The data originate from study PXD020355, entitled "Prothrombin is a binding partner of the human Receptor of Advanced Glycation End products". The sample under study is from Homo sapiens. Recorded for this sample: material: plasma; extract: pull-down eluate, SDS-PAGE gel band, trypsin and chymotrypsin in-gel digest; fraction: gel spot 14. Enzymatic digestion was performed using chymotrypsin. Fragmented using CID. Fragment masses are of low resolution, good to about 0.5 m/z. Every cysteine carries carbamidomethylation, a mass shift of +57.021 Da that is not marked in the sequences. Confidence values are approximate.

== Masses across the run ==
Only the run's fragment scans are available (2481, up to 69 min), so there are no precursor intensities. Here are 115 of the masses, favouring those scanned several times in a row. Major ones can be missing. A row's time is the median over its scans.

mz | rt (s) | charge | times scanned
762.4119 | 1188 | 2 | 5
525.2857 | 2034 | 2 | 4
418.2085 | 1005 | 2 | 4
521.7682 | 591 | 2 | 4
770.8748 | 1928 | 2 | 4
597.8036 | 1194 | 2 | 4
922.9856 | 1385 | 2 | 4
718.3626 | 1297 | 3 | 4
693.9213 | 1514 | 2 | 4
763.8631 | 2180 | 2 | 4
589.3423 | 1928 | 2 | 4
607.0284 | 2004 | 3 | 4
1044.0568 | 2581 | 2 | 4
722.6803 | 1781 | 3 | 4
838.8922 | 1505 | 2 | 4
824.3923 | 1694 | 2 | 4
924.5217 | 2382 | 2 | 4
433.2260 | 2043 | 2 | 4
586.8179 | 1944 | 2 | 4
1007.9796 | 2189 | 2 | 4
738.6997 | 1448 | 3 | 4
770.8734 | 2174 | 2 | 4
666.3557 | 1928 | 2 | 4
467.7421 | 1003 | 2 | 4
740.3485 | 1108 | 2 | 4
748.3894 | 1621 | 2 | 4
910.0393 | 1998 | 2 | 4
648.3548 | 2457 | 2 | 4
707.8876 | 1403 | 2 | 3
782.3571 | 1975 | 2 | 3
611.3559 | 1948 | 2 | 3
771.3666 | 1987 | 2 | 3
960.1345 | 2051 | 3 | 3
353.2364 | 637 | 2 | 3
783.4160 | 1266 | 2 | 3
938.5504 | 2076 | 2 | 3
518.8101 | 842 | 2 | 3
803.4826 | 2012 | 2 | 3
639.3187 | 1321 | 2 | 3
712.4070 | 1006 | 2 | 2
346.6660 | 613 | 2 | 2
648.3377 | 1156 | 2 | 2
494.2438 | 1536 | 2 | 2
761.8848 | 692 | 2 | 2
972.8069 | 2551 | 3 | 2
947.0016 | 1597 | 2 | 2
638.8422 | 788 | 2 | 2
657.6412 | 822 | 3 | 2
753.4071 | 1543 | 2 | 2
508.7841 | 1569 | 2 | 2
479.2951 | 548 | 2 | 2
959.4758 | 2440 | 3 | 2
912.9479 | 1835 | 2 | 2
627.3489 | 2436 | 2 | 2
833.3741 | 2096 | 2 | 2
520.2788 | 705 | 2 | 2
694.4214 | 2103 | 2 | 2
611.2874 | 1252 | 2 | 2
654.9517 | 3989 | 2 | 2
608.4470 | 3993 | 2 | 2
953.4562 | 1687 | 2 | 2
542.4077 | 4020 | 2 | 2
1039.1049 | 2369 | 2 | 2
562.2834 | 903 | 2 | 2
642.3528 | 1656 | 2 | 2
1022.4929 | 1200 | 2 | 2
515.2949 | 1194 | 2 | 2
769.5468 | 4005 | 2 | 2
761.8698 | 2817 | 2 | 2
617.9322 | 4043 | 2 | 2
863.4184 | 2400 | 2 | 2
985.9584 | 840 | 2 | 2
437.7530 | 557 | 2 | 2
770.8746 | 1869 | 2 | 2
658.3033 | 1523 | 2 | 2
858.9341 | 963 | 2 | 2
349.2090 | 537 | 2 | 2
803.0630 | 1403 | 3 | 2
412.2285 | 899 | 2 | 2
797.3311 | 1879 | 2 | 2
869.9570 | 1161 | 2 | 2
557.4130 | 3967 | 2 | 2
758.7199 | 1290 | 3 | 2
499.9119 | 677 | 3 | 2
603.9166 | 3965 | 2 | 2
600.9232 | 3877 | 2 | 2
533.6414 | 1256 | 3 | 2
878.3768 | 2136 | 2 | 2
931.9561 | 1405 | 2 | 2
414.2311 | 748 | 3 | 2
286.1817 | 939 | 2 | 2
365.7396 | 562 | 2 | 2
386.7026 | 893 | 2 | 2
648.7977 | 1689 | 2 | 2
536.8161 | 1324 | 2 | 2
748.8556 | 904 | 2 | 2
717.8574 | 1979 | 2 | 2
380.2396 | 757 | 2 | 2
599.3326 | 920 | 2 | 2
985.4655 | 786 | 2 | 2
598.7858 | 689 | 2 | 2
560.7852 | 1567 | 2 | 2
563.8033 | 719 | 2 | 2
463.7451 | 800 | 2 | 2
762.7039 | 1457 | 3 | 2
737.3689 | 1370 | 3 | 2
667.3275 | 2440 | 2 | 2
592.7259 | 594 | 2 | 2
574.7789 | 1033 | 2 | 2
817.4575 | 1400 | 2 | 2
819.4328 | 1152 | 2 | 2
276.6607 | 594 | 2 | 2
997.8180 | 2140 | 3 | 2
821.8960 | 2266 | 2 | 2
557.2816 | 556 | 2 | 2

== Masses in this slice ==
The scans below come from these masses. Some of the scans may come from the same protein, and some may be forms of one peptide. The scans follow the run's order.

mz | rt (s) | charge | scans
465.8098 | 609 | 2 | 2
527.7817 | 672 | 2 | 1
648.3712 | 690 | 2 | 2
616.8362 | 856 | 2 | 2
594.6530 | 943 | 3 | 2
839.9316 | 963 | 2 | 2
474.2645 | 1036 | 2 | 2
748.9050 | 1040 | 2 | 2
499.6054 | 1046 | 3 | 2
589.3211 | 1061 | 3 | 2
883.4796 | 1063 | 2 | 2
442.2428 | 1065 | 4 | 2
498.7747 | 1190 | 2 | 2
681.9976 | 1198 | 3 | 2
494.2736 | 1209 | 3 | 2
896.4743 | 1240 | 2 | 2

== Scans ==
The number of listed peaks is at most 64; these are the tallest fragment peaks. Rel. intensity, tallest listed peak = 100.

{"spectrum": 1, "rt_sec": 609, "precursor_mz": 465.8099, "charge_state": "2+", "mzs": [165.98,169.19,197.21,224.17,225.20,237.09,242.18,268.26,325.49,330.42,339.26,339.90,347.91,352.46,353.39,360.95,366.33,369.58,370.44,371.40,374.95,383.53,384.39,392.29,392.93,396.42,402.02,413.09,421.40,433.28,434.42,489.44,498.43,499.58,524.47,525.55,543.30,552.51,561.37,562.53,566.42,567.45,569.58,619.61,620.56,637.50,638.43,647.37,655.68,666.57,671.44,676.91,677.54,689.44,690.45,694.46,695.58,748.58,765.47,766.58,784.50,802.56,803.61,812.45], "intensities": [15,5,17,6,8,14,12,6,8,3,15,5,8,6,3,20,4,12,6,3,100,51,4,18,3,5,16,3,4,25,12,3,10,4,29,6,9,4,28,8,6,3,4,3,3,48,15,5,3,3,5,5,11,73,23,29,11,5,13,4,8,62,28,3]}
Candidate: KLKKPVAF (0.99)
From: Prothrombin (F2, P00734)
What each peak is: 165.98: y1; 224.17: b2-H2O; 225.20: b2-NH3; 237.09: y2; 242.18: b2; 347.91: b6++; 383.53: b7++; 402.02: y7++; 433.28: y4; 498.43: b4; 499.58: b4 M+1; 543.30: y5-H2O; 561.37: y5; 562.53: y5 M+1; 671.44: y6-H2O; 677.54: b6-NH3; 689.44: y6; 690.45: y6 M+1; 694.46: b6; 695.58: b6 M+1; 748.58: b7-NH3; 765.47: b7; 766.58: b7 M+1; 784.50: y7-H2O; 802.56: y7; 803.61: y7 M+1

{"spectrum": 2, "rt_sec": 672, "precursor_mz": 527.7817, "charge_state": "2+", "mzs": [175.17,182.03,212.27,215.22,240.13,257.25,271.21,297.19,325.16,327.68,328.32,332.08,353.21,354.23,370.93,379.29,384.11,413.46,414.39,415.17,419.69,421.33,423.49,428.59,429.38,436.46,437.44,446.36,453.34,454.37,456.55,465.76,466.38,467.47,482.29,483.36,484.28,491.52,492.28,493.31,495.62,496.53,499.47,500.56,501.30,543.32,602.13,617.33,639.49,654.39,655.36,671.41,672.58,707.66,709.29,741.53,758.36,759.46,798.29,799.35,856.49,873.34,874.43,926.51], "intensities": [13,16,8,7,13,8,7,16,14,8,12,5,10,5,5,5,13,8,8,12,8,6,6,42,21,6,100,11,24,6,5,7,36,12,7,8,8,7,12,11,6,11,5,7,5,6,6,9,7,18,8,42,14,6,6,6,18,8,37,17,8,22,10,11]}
Candidate: KKPVAFSDY (0.99)
From: Prothrombin (F2, P00734)
What each peak is: 182.03: y1; 240.13: b2-NH3; 257.25: b2; 297.19: y2; 354.23: b3; 384.11: y3; 437.44: b8++; 453.34: b4; 454.37: b4 M+1; 602.13: y5; 654.39: b6-NH3; 655.36: b6-NH3 M+1; 671.41: b6; 672.58: b6 M+1; 758.36: b7; 759.46: b7 M+1; 798.29: y7; 799.35: y7 M+1; 856.49: b8-NH3; 873.34: b8; 874.43: b8 M+1; 926.51: y8

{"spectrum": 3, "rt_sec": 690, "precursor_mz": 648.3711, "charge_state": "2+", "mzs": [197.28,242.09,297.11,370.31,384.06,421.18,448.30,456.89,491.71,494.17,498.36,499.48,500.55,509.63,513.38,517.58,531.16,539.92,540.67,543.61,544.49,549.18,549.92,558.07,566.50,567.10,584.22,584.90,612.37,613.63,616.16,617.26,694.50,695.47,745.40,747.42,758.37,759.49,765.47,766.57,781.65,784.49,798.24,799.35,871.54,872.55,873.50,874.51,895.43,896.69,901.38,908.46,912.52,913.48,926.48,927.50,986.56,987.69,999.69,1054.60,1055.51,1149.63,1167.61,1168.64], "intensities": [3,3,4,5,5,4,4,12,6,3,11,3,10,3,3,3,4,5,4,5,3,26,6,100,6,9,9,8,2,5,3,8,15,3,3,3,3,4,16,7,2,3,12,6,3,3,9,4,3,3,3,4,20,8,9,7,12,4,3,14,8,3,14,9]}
Relative to scan 2, the neutral mass is about 241.18 Da heavier. Recurring here: scan 2's y2, y3, y7 and y8. Shifted by that mass, divided by the ion's charge: scan 2's b2 to 498.36 (b4 here), b4 to 694.50 (b6 here), b6 to 912.52 (b8 here), b7 to 999.69 (b9 here), b8++ to 558.07 (b10++ here).
Candidate: KLKKPVAFSDY (0.99)
From: Prothrombin (F2, P00734)
What each peak is: 242.09: b2; 297.11: y2; 370.31: b3; 384.06: y3; 456.89: b8++; 498.36: b4; 499.48: b4 M+1; 500.55: b9++; 531.16: y4; 558.07: b10++; 584.22: y5-H2O or y10++; 694.50: b6; 695.47: b6 M+1; 747.42: b7-H2O; 765.47: b7; 766.57: b7 M+1; 798.24: y7; 799.35: y7 M+1; 908.46: y8-H2O; 912.52: b8; 913.48: b8 M+1; 926.48: y8; 927.50: y8 M+1; 999.69: b9; 1054.60: y9; 1055.51: y9 M+1; 1149.63: y10-H2O; 1167.61: y10; 1168.64: y10 M+1

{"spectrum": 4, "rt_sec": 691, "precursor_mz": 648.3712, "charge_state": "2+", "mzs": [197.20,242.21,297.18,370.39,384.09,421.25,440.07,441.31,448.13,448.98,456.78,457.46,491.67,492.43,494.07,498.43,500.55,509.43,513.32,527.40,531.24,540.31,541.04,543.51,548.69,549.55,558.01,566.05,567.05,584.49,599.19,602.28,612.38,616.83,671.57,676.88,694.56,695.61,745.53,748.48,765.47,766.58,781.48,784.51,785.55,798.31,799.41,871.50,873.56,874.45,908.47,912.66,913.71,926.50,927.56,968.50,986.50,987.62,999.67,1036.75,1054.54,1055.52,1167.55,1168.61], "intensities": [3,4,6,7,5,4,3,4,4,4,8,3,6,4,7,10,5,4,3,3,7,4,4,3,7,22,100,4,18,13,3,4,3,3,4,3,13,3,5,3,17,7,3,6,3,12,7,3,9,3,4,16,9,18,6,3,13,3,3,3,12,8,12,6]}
Same precursor as scan 3 and at about the same time. The peaks in common include that scan's b10++, y2, y3, y4, y7, y8, y9 and y10.
Candidate: KLKKPVAFSDY (0.99)
From: Prothrombin (F2, P00734)
What each peak is: 242.21: b2; 297.18: y2; 370.39: b3; 384.09: y3; 498.43: b4; 513.32: y4-H2O; 531.24: y4; 558.01: b10++; 584.49: y10++; 602.28: y5; 694.56: b6; 695.61: b6 M+1; 748.48: b7-NH3; 765.47: b7; 766.58: b7 M+1; 798.31: y7; 799.41: y7 M+1; 908.47: y8-H2O; 912.66: b8; 913.71: b8 M+1; 926.50: y8; 927.56: y8 M+1; 999.67: b9; 1054.54: y9; 1055.52: y9 M+1; 1167.55: y10; 1168.61: y10 M+1

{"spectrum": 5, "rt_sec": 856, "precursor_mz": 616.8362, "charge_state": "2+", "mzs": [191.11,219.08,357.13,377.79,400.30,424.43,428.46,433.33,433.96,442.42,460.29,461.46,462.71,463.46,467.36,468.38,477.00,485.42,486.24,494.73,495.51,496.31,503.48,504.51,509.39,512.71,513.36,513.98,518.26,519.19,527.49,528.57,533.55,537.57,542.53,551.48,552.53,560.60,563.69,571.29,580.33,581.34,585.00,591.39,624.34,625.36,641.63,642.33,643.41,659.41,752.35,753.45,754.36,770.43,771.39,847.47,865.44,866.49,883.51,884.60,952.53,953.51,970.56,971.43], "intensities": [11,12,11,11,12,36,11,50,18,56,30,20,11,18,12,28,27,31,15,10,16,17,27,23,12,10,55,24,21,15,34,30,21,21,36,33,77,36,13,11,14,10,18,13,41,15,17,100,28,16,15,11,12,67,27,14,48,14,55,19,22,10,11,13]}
Candidate: ERNIEKISML (0.99)
From: Prothrombin (F2, P00734)
What each peak is: 400.30: b3; 442.42: b7++; 463.46: y4; 496.31: b4-NH3; 513.36: b4; 551.48: b9++; 552.53: y9++; 591.39: y5; 624.34: b5-H2O; 625.36: b5-H2O M+1; 642.33: b5; 643.41: b5 M+1; 752.35: b6-H2O; 770.43: b6; 771.39: b6 M+1; 865.44: b7-H2O; 883.51: b7; 884.60: b7 M+1; 952.53: b8-H2O; 970.56: b8

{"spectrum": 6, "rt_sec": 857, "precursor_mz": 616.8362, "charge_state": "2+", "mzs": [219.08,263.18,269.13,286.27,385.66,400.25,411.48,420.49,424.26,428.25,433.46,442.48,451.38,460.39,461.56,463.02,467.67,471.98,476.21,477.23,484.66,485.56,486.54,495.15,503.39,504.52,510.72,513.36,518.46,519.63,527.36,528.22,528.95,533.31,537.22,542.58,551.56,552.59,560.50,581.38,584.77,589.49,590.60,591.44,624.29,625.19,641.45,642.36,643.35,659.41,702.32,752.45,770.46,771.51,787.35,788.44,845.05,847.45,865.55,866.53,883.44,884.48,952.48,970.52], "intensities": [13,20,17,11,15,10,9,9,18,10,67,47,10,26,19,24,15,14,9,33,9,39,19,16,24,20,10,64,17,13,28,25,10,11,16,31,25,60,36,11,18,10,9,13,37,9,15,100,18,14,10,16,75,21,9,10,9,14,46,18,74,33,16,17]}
Same precursor as scan 5 and at about the same time. Recurring here: scan 5's b4, b5, b6, b7, b7++, b8, y5 and y9++.
Candidate: ERNIEKISML (0.99)
From: Prothrombin (F2, P00734)
What each peak is: 263.18: y2; 269.13: b2-NH3; 286.27: b2; 400.25: b3; 442.48: b7++; 513.36: b4; 552.59: y9++; 591.44: y5; 642.36: b5; 643.35: b5 M+1; 752.45: b6-H2O; 770.46: b6; 771.51: b6 M+1; 865.55: b7-H2O; 883.44: b7; 884.48: b7 M+1; 952.48: b8-H2O; 970.52: b8

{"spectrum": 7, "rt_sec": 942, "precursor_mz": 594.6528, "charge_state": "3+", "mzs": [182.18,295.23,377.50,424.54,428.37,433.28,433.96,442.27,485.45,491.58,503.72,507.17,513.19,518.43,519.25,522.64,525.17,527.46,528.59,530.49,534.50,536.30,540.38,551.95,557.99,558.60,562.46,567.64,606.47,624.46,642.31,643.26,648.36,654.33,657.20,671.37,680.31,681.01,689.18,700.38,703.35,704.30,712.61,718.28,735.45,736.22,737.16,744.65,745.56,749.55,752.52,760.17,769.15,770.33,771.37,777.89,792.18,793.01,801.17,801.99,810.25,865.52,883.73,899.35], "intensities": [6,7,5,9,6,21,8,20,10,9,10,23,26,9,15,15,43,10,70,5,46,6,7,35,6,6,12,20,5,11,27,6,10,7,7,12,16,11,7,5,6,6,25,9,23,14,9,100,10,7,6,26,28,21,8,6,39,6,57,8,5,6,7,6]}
Against scan 5, the neutral mass is about 549.28 Da heavier. Shared peaks include scan 5's b4, b5 and b7++.
Candidate: ERNIEKISM(+15.99)LEKIY (0.99)
From: Prothrombin (F2, P00734)
What each peak is: 182.18: y1; 433.28: b7-H2O++; 442.27: b7++; 507.17: y8++; 513.19: b4; 534.50: b13+++; 551.95: y13+++ or y4; 642.31: b5; 643.26: b5 M+1; 648.36: y5-NH3; 671.37: b11-H2O++; 680.31: b11++; 735.45: b12-H2O++; 744.65: b12++; 801.17: b13++; 865.52: b7-H2O; 899.35: y7

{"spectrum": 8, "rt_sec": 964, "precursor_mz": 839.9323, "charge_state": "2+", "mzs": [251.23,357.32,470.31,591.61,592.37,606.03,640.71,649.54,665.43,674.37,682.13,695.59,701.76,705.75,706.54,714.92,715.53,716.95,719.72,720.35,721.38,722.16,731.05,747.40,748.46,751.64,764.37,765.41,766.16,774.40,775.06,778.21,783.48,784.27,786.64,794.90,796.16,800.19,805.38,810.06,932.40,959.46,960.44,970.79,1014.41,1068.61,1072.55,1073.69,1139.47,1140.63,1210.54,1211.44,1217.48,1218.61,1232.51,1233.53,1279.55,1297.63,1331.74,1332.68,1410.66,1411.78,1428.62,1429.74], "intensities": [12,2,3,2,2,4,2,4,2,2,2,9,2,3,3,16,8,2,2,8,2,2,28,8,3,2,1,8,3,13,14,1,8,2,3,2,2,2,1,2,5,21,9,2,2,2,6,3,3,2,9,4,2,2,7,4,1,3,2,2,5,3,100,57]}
Candidate: IHPVCLPDRETAASL (0.99)
From: Prothrombin (F2, P00734)
What each peak is: 251.23: b2; 695.59: b12++; 714.92: y13++; 720.35: b6; 721.38: b6 M+1; 731.05: b13++; 747.40: y7; 748.46: y7 M+1; 765.41: b14-H2O++; 774.40: b14++ or y14-H2O++; 783.48: y14++; 932.40: b8; 959.46: y9; 960.44: y9 M+1; 1072.55: y10; 1073.69: y10 M+1; 1217.48: b10; 1218.61: b10 M+1; 1232.51: y11; 1233.53: y11 M+1; 1331.74: y12; 1332.68: y12 M+1; 1410.66: y13-H2O; 1411.78: y13-H2O M+1; 1428.62: y13; 1429.74: y13 M+1

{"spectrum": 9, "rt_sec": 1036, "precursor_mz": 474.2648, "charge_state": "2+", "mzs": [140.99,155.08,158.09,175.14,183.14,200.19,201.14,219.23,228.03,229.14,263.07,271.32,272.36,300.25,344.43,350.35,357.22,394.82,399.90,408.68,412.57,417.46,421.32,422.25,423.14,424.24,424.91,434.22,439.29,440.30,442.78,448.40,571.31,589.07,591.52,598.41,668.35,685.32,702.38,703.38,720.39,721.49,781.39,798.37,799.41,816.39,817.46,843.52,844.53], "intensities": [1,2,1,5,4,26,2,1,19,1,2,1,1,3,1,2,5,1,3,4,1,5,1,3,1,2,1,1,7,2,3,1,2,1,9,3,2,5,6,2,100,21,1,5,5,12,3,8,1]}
Against scan 5, the neutral mass is about 285.14 Da lighter. Shared peaks include that scan's y5. Moved by the same mass: scan 5's b4 to 228.03 (b2 here), b5 to 357.22 (b3 here), b7 to 598.41 (b5 here), b8 to 685.32 (b6 here).
Candidate: NIEKISML (0.99)
From: Prothrombin (F2, P00734)
What each peak is: 200.19: a2; 228.03: b2; 357.22: b3; 417.46: y7++; 591.52: y5; 598.41: b5; 685.32: b6; 702.38: y6-H2O; 720.39: y6; 721.49: y6 M+1; 798.37: b7-H2O; 799.41: b7-NH3; 816.39: b7; 817.46: b7 M+1

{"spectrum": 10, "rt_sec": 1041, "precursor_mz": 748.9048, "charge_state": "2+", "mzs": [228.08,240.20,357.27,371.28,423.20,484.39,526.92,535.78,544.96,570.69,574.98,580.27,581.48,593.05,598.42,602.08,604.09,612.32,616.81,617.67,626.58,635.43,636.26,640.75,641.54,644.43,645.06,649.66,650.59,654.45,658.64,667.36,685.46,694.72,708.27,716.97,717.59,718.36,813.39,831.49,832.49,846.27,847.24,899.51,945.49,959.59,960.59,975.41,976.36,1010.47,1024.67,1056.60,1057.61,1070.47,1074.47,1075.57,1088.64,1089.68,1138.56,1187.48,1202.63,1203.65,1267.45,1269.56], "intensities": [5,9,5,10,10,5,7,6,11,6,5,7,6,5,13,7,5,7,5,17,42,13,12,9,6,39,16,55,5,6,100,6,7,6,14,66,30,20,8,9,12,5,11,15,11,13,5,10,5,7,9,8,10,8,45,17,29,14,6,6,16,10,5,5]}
Compared with scan 7, the neutral mass is about 285.14 Da lighter. Recurring here: that scan's y7. Shifted by that mass, divided by the ion's charge: scan 7's b4 to 228.08 (b2 here), b5 to 357.27 (b3 here), b13++ to 658.64 (b11++ here).
Candidate: NIEKISM(+15.99)LEKIY (0.99)
From: Prothrombin (F2, P00734)
What each peak is: 228.08: b2; 357.27: b3; 423.20: y3; 580.27: b5-H2O; 598.42: b5; 626.58: y10-H2O++; 635.43: y10++; 658.64: b11++; 667.36: b6-H2O; 685.46: b6; 832.49: b7; 899.51: y7; 945.49: b8; 1056.60: b9-H2O; 1057.61: b9-NH3; 1074.47: b9; 1075.57: b9 M+1; 1202.63: b10; 1203.65: b10 M+1; 1269.56: y10

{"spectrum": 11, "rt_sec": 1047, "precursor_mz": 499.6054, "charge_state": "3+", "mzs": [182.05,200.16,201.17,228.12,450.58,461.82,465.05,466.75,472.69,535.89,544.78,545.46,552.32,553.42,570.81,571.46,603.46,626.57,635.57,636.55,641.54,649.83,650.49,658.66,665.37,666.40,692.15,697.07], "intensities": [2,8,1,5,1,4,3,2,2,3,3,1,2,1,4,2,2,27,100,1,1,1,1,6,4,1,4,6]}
Same neutral mass as scan 10, at another charge and at about the same time. The peaks in common include that scan's b2, b11++ and y10++.
Candidate: NIEKISM(+15.99)LEKIY (0.99)
From: Prothrombin (F2, P00734)
What each peak is: 200.16: a2; 228.12: b2; 461.82: y11+++; 552.32: y4; 553.42: y4 M+1; 570.81: y9++; 626.57: y10-H2O++; 635.57: y10++; 658.66: b11++; 665.37: y5; 666.40: y5 M+1; 692.15: y11++

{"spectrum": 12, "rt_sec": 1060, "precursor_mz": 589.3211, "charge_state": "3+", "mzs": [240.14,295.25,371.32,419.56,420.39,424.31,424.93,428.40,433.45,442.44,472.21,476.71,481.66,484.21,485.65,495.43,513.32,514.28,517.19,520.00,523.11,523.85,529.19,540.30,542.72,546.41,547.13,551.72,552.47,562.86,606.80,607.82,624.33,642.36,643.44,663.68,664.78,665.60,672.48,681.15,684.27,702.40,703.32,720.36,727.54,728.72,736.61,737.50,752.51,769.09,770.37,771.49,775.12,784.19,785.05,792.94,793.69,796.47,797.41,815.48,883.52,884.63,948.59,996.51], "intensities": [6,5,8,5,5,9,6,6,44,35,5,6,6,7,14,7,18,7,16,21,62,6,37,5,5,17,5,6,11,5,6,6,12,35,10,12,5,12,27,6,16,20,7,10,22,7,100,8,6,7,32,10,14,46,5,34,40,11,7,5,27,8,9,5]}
Relative to scan 7, the neutral mass is about 16.00 Da lighter. Recurring here: scan 7's b4 and b5. Moved by the same mass, divided by the ion's charge: that scan's b11++ to 672.48, b12++ to 736.61, b13++ to 792.94, b13+++ to 529.19.
Candidate: ERNIEKISMLEKIY (0.99)
From: Prothrombin (F2, P00734)
What each peak is: 295.25: y2; 433.45: b7-H2O++ or y7-H2O++; 442.44: y7++ or b7++; 513.32: b4; 514.28: b4 M+1; 529.19: b13+++; 546.41: y13+++; 552.47: y4; 562.86: y9++; 607.82: b10++; 624.33: b5-H2O; 642.36: b5; 643.44: b5 M+1; 672.48: b11++; 684.27: y11++; 727.54: b12-H2O++; 736.61: b12++; 752.51: b6-H2O; 770.37: b6; 771.49: b6 M+1; 784.19: b13-H2O++; 792.94: b13++; 796.47: y6; 797.41: y6 M+1; 883.52: y7 or b7; 996.51: y8

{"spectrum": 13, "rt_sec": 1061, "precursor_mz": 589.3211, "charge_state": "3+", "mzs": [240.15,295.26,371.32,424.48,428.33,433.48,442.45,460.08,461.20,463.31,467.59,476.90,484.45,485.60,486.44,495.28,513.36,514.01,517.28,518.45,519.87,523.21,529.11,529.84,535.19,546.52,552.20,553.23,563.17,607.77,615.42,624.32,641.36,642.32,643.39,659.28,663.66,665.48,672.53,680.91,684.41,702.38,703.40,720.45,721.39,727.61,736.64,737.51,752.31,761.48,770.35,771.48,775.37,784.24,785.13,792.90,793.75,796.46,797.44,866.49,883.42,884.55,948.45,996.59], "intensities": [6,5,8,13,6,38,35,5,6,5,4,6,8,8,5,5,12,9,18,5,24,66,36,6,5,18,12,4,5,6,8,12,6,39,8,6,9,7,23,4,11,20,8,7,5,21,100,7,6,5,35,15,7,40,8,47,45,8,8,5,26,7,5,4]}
Same precursor as scan 12 and at about the same time. Shared peaks include that scan's b11++, b12++, b13++, b13+++, y4, y6, y8 and y13+++.
Candidate: ERNIEKISMLEKIY (0.99)
From: Prothrombin (F2, P00734)
What each peak is: 442.45: b7++ or y7++; 495.28: b4-H2O; 513.36: b4; 529.11: b13+++; 535.19: y4-NH3; 546.52: y13+++; 552.20: y4; 553.23: y4 M+1; 607.77: b10++; 624.32: b5-H2O; 642.32: b5; 643.39: b5 M+1; 665.48: y5; 672.53: b11++; 727.61: b12-H2O++; 736.64: b12++; 752.31: b6-H2O; 770.35: b6; 771.48: b6 M+1; 792.90: b13++; 796.46: y6; 883.42: y7 or b7; 996.59: y8

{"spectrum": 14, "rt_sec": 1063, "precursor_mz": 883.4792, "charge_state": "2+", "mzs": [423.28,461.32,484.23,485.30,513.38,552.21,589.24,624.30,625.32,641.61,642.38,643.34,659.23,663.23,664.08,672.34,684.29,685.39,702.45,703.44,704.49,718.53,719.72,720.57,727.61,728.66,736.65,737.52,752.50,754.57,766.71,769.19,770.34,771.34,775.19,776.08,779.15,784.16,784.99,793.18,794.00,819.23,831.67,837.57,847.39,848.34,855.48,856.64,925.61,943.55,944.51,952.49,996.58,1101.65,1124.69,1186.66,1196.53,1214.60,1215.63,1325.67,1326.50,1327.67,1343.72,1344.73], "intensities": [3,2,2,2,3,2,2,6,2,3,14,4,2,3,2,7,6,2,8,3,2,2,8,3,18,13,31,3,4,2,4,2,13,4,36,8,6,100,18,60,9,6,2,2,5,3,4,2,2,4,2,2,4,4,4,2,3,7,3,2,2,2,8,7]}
Same neutral mass as scan 12, at another charge and at about the same time. Recurring here: that scan's b4, b5, b6, b12++, b13++ and y8.
Candidate: ERNIEKISMLEKIY (0.99)
From: Prothrombin (F2, P00734)
What each peak is: 423.28: y3; 513.38: b4; 624.30: b5-H2O; 642.38: b5; 643.34: b5 M+1; 727.61: b12-H2O++; 736.65: b12++; 752.50: b6-H2O; 770.34: b6; 771.34: b6 M+1; 784.16: b13-H2O++; 793.18: b13++; 855.48: a7; 952.49: b8-H2O; 996.58: y8; 1101.65: b9; 1124.69: y9; 1186.66: a10; 1214.60: b10; 1215.63: b10 M+1; 1325.67: b11-H2O; 1326.50: b11-H2O M+1; 1343.72: b11; 1344.73: b11 M+1

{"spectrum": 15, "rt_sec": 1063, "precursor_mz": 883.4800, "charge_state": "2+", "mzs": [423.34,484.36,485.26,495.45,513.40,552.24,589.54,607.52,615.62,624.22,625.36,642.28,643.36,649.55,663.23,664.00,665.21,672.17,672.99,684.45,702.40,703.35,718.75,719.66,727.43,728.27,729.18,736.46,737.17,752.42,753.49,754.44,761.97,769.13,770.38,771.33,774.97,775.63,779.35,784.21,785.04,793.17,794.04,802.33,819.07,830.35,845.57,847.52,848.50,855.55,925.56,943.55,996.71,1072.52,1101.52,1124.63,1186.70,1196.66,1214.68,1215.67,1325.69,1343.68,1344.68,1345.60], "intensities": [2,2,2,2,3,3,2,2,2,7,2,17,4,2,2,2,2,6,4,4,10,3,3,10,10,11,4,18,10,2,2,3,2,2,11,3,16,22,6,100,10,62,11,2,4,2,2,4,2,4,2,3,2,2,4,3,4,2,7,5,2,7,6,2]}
Same precursor as scan 14 and at about the same time. Recurring here: that scan's b5, b6, b9, b10, b11, b12++, b13++ and y9.
Candidate: ERNIEKISMLEKIY (0.99)
From: Prothrombin (F2, P00734)
What each peak is: 513.40: b4; 552.24: y4; 624.22: b5-H2O; 642.28: b5; 643.36: b5 M+1; 727.43: b12-H2O++; 736.46: b12++; 752.42: b6-H2O; 753.49: b6-NH3; 770.38: b6; 771.33: b6 M+1; 779.35: y6-NH3; 784.21: b13-H2O++; 793.17: b13++; 819.07: y13++; 855.55: a7; 1101.52: b9; 1124.63: y9; 1186.70: a10; 1196.66: b10-H2O; 1214.68: b10; 1215.67: b10 M+1; 1325.69: b11-H2O; 1343.68: b11; 1344.68: b11 M+1

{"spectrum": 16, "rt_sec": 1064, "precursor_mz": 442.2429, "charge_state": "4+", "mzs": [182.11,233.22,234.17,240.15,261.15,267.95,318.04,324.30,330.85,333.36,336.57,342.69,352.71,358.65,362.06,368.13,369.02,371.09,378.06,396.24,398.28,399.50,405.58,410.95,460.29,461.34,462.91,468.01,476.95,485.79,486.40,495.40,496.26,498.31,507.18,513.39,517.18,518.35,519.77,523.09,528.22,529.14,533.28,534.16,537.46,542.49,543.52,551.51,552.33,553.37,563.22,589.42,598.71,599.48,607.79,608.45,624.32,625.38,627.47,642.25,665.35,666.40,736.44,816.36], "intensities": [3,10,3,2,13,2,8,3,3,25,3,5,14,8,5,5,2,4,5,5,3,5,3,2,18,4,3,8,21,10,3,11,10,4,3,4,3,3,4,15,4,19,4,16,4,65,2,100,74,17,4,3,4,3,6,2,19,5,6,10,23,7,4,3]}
Same neutral mass as scan 12, at another charge and at about the same time. Shared peaks include that scan's b4, b5 and b13+++.
Candidate: ERNIEKISMLEKIY (0.99)
From: Prothrombin (F2, P00734)
What each peak is: 182.11: y1; 333.36: y5++; 476.95: b8-H2O++; 485.79: b8++; 513.39: b4; 529.14: b13+++; 534.16: y4-H2O; 542.49: b9-H2O++; 551.51: b9++; 624.32: b5-H2O; 625.38: b5-H2O M+1; 627.47: y10++; 642.25: b5; 665.35: y5; 666.40: y5 M+1

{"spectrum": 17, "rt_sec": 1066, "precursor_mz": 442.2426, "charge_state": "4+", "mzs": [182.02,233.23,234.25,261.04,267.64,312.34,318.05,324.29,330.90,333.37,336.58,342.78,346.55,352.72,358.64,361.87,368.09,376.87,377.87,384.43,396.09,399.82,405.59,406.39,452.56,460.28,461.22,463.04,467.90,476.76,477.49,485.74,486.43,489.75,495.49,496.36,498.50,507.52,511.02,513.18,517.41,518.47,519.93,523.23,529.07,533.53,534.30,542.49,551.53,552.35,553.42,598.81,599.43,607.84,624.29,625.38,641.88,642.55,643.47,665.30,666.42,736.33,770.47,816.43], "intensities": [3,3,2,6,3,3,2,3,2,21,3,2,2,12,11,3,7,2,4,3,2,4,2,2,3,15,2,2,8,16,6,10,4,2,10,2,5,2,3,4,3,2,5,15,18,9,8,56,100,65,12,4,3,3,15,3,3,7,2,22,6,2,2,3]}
Same neutral mass as scan 12, in a different charge state and at about the same time. The peaks in common include scan 12's b4, b6 and b13+++.
Candidate: ERNIEKISMLEKIY (0.99)
From: Prothrombin (F2, P00734)
What each peak is: 182.02: y1; 333.37: y5++; 476.76: b8-H2O++; 485.74: b8++; 513.18: b4; 529.07: b13+++; 542.49: b9-H2O++; 551.53: b9++; 624.29: b5-H2O; 665.30: y5; 666.42: y5 M+1; 770.47: b6

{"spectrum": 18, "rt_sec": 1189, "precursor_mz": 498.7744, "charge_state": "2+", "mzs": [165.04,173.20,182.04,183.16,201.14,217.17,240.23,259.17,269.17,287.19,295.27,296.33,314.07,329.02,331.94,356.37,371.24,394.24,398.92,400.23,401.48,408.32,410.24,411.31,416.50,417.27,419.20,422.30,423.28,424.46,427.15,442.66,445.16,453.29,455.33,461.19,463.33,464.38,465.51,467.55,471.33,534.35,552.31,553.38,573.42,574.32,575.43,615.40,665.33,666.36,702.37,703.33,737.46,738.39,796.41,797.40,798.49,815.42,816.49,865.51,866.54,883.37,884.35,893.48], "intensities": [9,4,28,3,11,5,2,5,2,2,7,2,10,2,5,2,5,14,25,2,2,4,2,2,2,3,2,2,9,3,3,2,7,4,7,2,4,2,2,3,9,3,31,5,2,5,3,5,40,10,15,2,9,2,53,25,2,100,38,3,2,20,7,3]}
Against scan 12, the neutral mass is about 769.41 Da lighter. Recurring here: scan 12's y2, y4 and y6.
Candidate: ISMLEKIY (0.99)
From: Prothrombin (F2, P00734)
What each peak is: 165.04: y1-NH3; 173.20: a2; 182.04: y1; 201.14: b2; 295.27: y2; 314.07: b3-H2O; 398.92: y6++; 417.27: a4; 423.28: y3; 427.15: b4-H2O; 445.16: b4; 534.35: y4-H2O; 552.31: y4; 553.38: y4 M+1; 574.32: b5; 665.33: y5; 666.36: y5 M+1; 702.37: b6; 703.33: b6 M+1; 796.41: y6; 815.42: b7; 816.49: b7 M+1; 865.51: y7-H2O; 866.54: y7-H2O M+1; 883.37: y7; 884.35: y7 M+1

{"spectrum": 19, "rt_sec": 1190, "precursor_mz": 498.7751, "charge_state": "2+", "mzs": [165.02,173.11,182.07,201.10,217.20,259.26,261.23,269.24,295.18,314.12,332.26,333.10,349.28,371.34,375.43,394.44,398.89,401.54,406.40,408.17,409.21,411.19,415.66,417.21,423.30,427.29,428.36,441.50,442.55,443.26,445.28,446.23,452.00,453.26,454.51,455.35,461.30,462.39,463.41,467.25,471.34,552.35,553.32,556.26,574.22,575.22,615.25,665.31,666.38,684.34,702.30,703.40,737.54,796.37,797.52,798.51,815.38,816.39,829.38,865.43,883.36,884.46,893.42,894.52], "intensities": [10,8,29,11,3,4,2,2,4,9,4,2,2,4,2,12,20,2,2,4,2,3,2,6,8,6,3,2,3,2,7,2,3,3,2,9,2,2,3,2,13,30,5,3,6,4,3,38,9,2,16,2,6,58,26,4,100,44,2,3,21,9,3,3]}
Same precursor as scan 18 and at about the same time. Recurring here: scan 18's y1, y2, y3, y4, y5, y6, y6++ and y7.
Candidate: ISMLEKIY (0.99)
From: Prothrombin (F2, P00734)
What each peak is: 165.02: y1-NH3; 173.11: a2; 182.07: y1; 201.10: b2; 295.18: y2; 314.12: b3-H2O; 398.89: y6++; 417.21: a4; 423.30: y3; 427.29: b4-H2O; 445.28: b4; 446.23: b4 M+1; 552.35: y4; 553.32: y4 M+1; 556.26: b5-H2O; 574.22: b5; 665.31: y5; 666.38: y5 M+1; 684.34: b6-H2O; 702.30: b6; 703.40: b6 M+1; 796.37: y6; 797.52: y6 M+1; 815.38: b7; 816.39: b7 M+1; 865.43: y7-H2O; 883.36: y7; 884.46: y7 M+1

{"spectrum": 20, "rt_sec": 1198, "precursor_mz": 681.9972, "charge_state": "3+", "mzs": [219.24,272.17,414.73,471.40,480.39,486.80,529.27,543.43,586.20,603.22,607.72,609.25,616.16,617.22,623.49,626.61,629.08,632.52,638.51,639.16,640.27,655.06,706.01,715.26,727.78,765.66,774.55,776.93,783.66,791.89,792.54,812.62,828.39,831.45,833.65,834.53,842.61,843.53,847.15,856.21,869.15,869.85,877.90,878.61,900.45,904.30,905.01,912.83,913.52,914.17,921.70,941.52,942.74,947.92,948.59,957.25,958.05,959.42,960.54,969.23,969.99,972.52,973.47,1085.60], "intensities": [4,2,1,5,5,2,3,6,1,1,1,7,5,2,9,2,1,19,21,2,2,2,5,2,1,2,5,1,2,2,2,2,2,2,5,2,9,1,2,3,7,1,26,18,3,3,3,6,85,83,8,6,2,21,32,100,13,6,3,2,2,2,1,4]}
Relative to scan 8, the neutral mass is about 365.12 Da heavier. The peaks in common include that scan's y9. Moved by the same mass, divided by the ion's charge: scan 8's b2 to 616.16 (b5 here), b6 to 1085.60 (b9 here), b12++ to 877.90 (b15++ here), b13++ to 913.52 (b16++ here).
Candidate: SDYIHPVCLPDRETAASL (0.99)
From: Prothrombin (F2, P00734)
What each peak is: 219.24: y2; 480.39: y9++; 486.80: b8++; 543.43: b9++; 616.16: b5; 617.22: b5 M+1; 632.52: b17-H2O+++; 638.51: b17+++; 791.89: b13++; 842.61: b14++; 877.90: b15++; 913.52: b16++; 921.70: y16++; 941.52: y9-H2O; 947.92: b17-H2O++; 957.25: b17++; 959.42: y9; 960.54: y9 M+1; 972.52: b8; 973.47: b8 M+1; 1085.60: b9

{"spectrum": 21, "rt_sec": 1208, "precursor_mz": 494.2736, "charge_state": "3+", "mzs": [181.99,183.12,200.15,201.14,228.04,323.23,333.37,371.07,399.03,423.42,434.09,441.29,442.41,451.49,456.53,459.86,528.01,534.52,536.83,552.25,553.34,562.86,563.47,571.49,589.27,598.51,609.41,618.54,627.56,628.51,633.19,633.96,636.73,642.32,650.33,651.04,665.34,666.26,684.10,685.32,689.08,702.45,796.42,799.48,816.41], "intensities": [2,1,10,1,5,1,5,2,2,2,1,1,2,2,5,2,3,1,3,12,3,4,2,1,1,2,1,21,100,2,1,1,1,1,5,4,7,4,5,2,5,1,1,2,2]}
Compared with scan 11, this peptide measures about 16.00 Da lighter. The peaks in common include that scan's b2, y4 and y5. Shifted by that mass, divided by the ion's charge: that scan's b11++ to 650.33, y9++ to 562.86, y10++ to 627.56, y11++ to 684.10.
Candidate: NIEKISMLEKIY (0.99)
From: Prothrombin (F2, P00734)
What each peak is: 181.99: y1; 200.15: a2; 228.04: b2; 333.37: y5++; 552.25: y4; 553.34: y4 M+1; 562.86: y9++; 618.54: y10-H2O++; 627.56: y10++; 650.33: b11++; 665.34: y5; 666.26: y5 M+1; 684.10: y11++; 796.42: y6; 816.41: b7

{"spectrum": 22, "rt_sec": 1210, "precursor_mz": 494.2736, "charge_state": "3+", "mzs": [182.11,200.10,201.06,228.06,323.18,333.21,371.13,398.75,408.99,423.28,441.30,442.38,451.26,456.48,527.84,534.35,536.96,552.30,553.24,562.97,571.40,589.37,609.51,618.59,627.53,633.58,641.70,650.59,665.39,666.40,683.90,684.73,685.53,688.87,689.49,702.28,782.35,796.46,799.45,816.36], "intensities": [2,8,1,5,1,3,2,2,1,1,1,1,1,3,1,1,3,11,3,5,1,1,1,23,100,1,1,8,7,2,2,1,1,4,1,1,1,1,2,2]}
The same precursor as scan 21 and at about the same time. The peaks in common include scan 21's b2, b7, b11++, y4, y5, y5++, y9++ and y10++.
Candidate: NIEKISMLEKIY (0.99)
From: Prothrombin (F2, P00734)
What each peak is: 200.10: a2; 228.06: b2; 333.21: y5++; 552.30: y4; 553.24: y4 M+1; 562.97: y9++; 618.59: y10-H2O++; 627.53: y10++; 650.59: b11++; 665.39: y5; 666.40: y5 M+1; 816.36: b7

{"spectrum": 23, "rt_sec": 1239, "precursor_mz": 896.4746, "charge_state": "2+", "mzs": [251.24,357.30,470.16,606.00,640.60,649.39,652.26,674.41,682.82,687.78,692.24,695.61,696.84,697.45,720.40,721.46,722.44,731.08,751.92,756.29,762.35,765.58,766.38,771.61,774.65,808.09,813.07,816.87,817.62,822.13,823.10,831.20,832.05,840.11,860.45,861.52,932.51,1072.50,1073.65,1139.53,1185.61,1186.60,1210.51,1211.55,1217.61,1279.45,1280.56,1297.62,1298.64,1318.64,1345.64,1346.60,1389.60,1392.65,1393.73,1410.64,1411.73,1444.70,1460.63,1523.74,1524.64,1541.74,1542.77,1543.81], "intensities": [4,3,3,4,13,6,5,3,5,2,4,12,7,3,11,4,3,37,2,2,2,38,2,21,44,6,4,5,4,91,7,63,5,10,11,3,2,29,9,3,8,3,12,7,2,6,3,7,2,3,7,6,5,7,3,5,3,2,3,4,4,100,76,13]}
Compared with scan 8, this peptide measures about 113.08 Da heavier. Recurring here: that scan's b2, b6, b8, b10, b12++ and b13++. Shifted by that mass: that scan's y7 to 860.45 (y8 here), y9 to 1072.50 (y10 here), y10 to 1185.61 (y11 here), y11 to 1345.64 (y12 here), y12 to 1444.70 (y13 here).
Candidate: IHPVCLPDRETAASLL (0.99)
From: Prothrombin (F2, P00734)
What each peak is: 251.24: b2; 695.61: b12++; 720.40: b6; 721.46: b6 M+1; 731.08: b13++; 765.58: b14-H2O++; 771.61: y14++; 774.65: b14++; 822.13: b15-H2O++; 831.20: b15++ or y15-H2O++; 840.11: y15++; 860.45: y8; 861.52: y8 M+1; 932.51: b8; 1072.50: y10; 1073.65: y10 M+1; 1185.61: y11; 1186.60: y11 M+1; 1217.61: b10; 1318.64: b11; 1345.64: y12; 1346.60: y12 M+1; 1389.60: b12; 1444.70: y13; 1460.63: b13; 1523.74: y14-H2O; 1524.64: y14-H2O M+1; 1541.74: y14; 1542.77: y14 M+1

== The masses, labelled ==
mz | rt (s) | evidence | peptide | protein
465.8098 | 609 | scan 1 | KLKKPVAF | F2
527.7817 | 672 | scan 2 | KKPVAFSDY | F2
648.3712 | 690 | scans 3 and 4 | KLKKPVAFSDY | F2
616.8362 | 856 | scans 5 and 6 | ERNIEKISML | F2
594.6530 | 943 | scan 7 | ERNIEKISM(+15.99)LEKIY | F2
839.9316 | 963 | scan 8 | IHPVCLPDRETAASL | F2
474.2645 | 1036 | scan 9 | NIEKISML | F2
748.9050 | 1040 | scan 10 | NIEKISM(+15.99)LEKIY | F2
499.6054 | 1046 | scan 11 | NIEKISM(+15.99)LEKIY | F2
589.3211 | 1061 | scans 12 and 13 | ERNIEKISMLEKIY | F2
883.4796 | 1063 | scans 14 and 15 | ERNIEKISMLEKIY | F2
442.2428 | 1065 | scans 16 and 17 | ERNIEKISMLEKIY | F2
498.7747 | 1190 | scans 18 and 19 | ISMLEKIY | F2
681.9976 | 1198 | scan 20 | SDYIHPVCLPDRETAASL | F2
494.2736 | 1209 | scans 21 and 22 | NIEKISMLEKIY | F2
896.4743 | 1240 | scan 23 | IHPVCLPDRETAASLL | F2

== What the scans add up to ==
- Scans 1, 2, 3, 4, 5, 6, 7, 8, 9, 10, 11, 12, 13, 14, 15, 16, 17, 18, 19, 20, 21, 22 and 23: 11 peptides of Prothrombin (F2, P00734). These scans cover residues 435-448 and 467-493 of its 622 residues.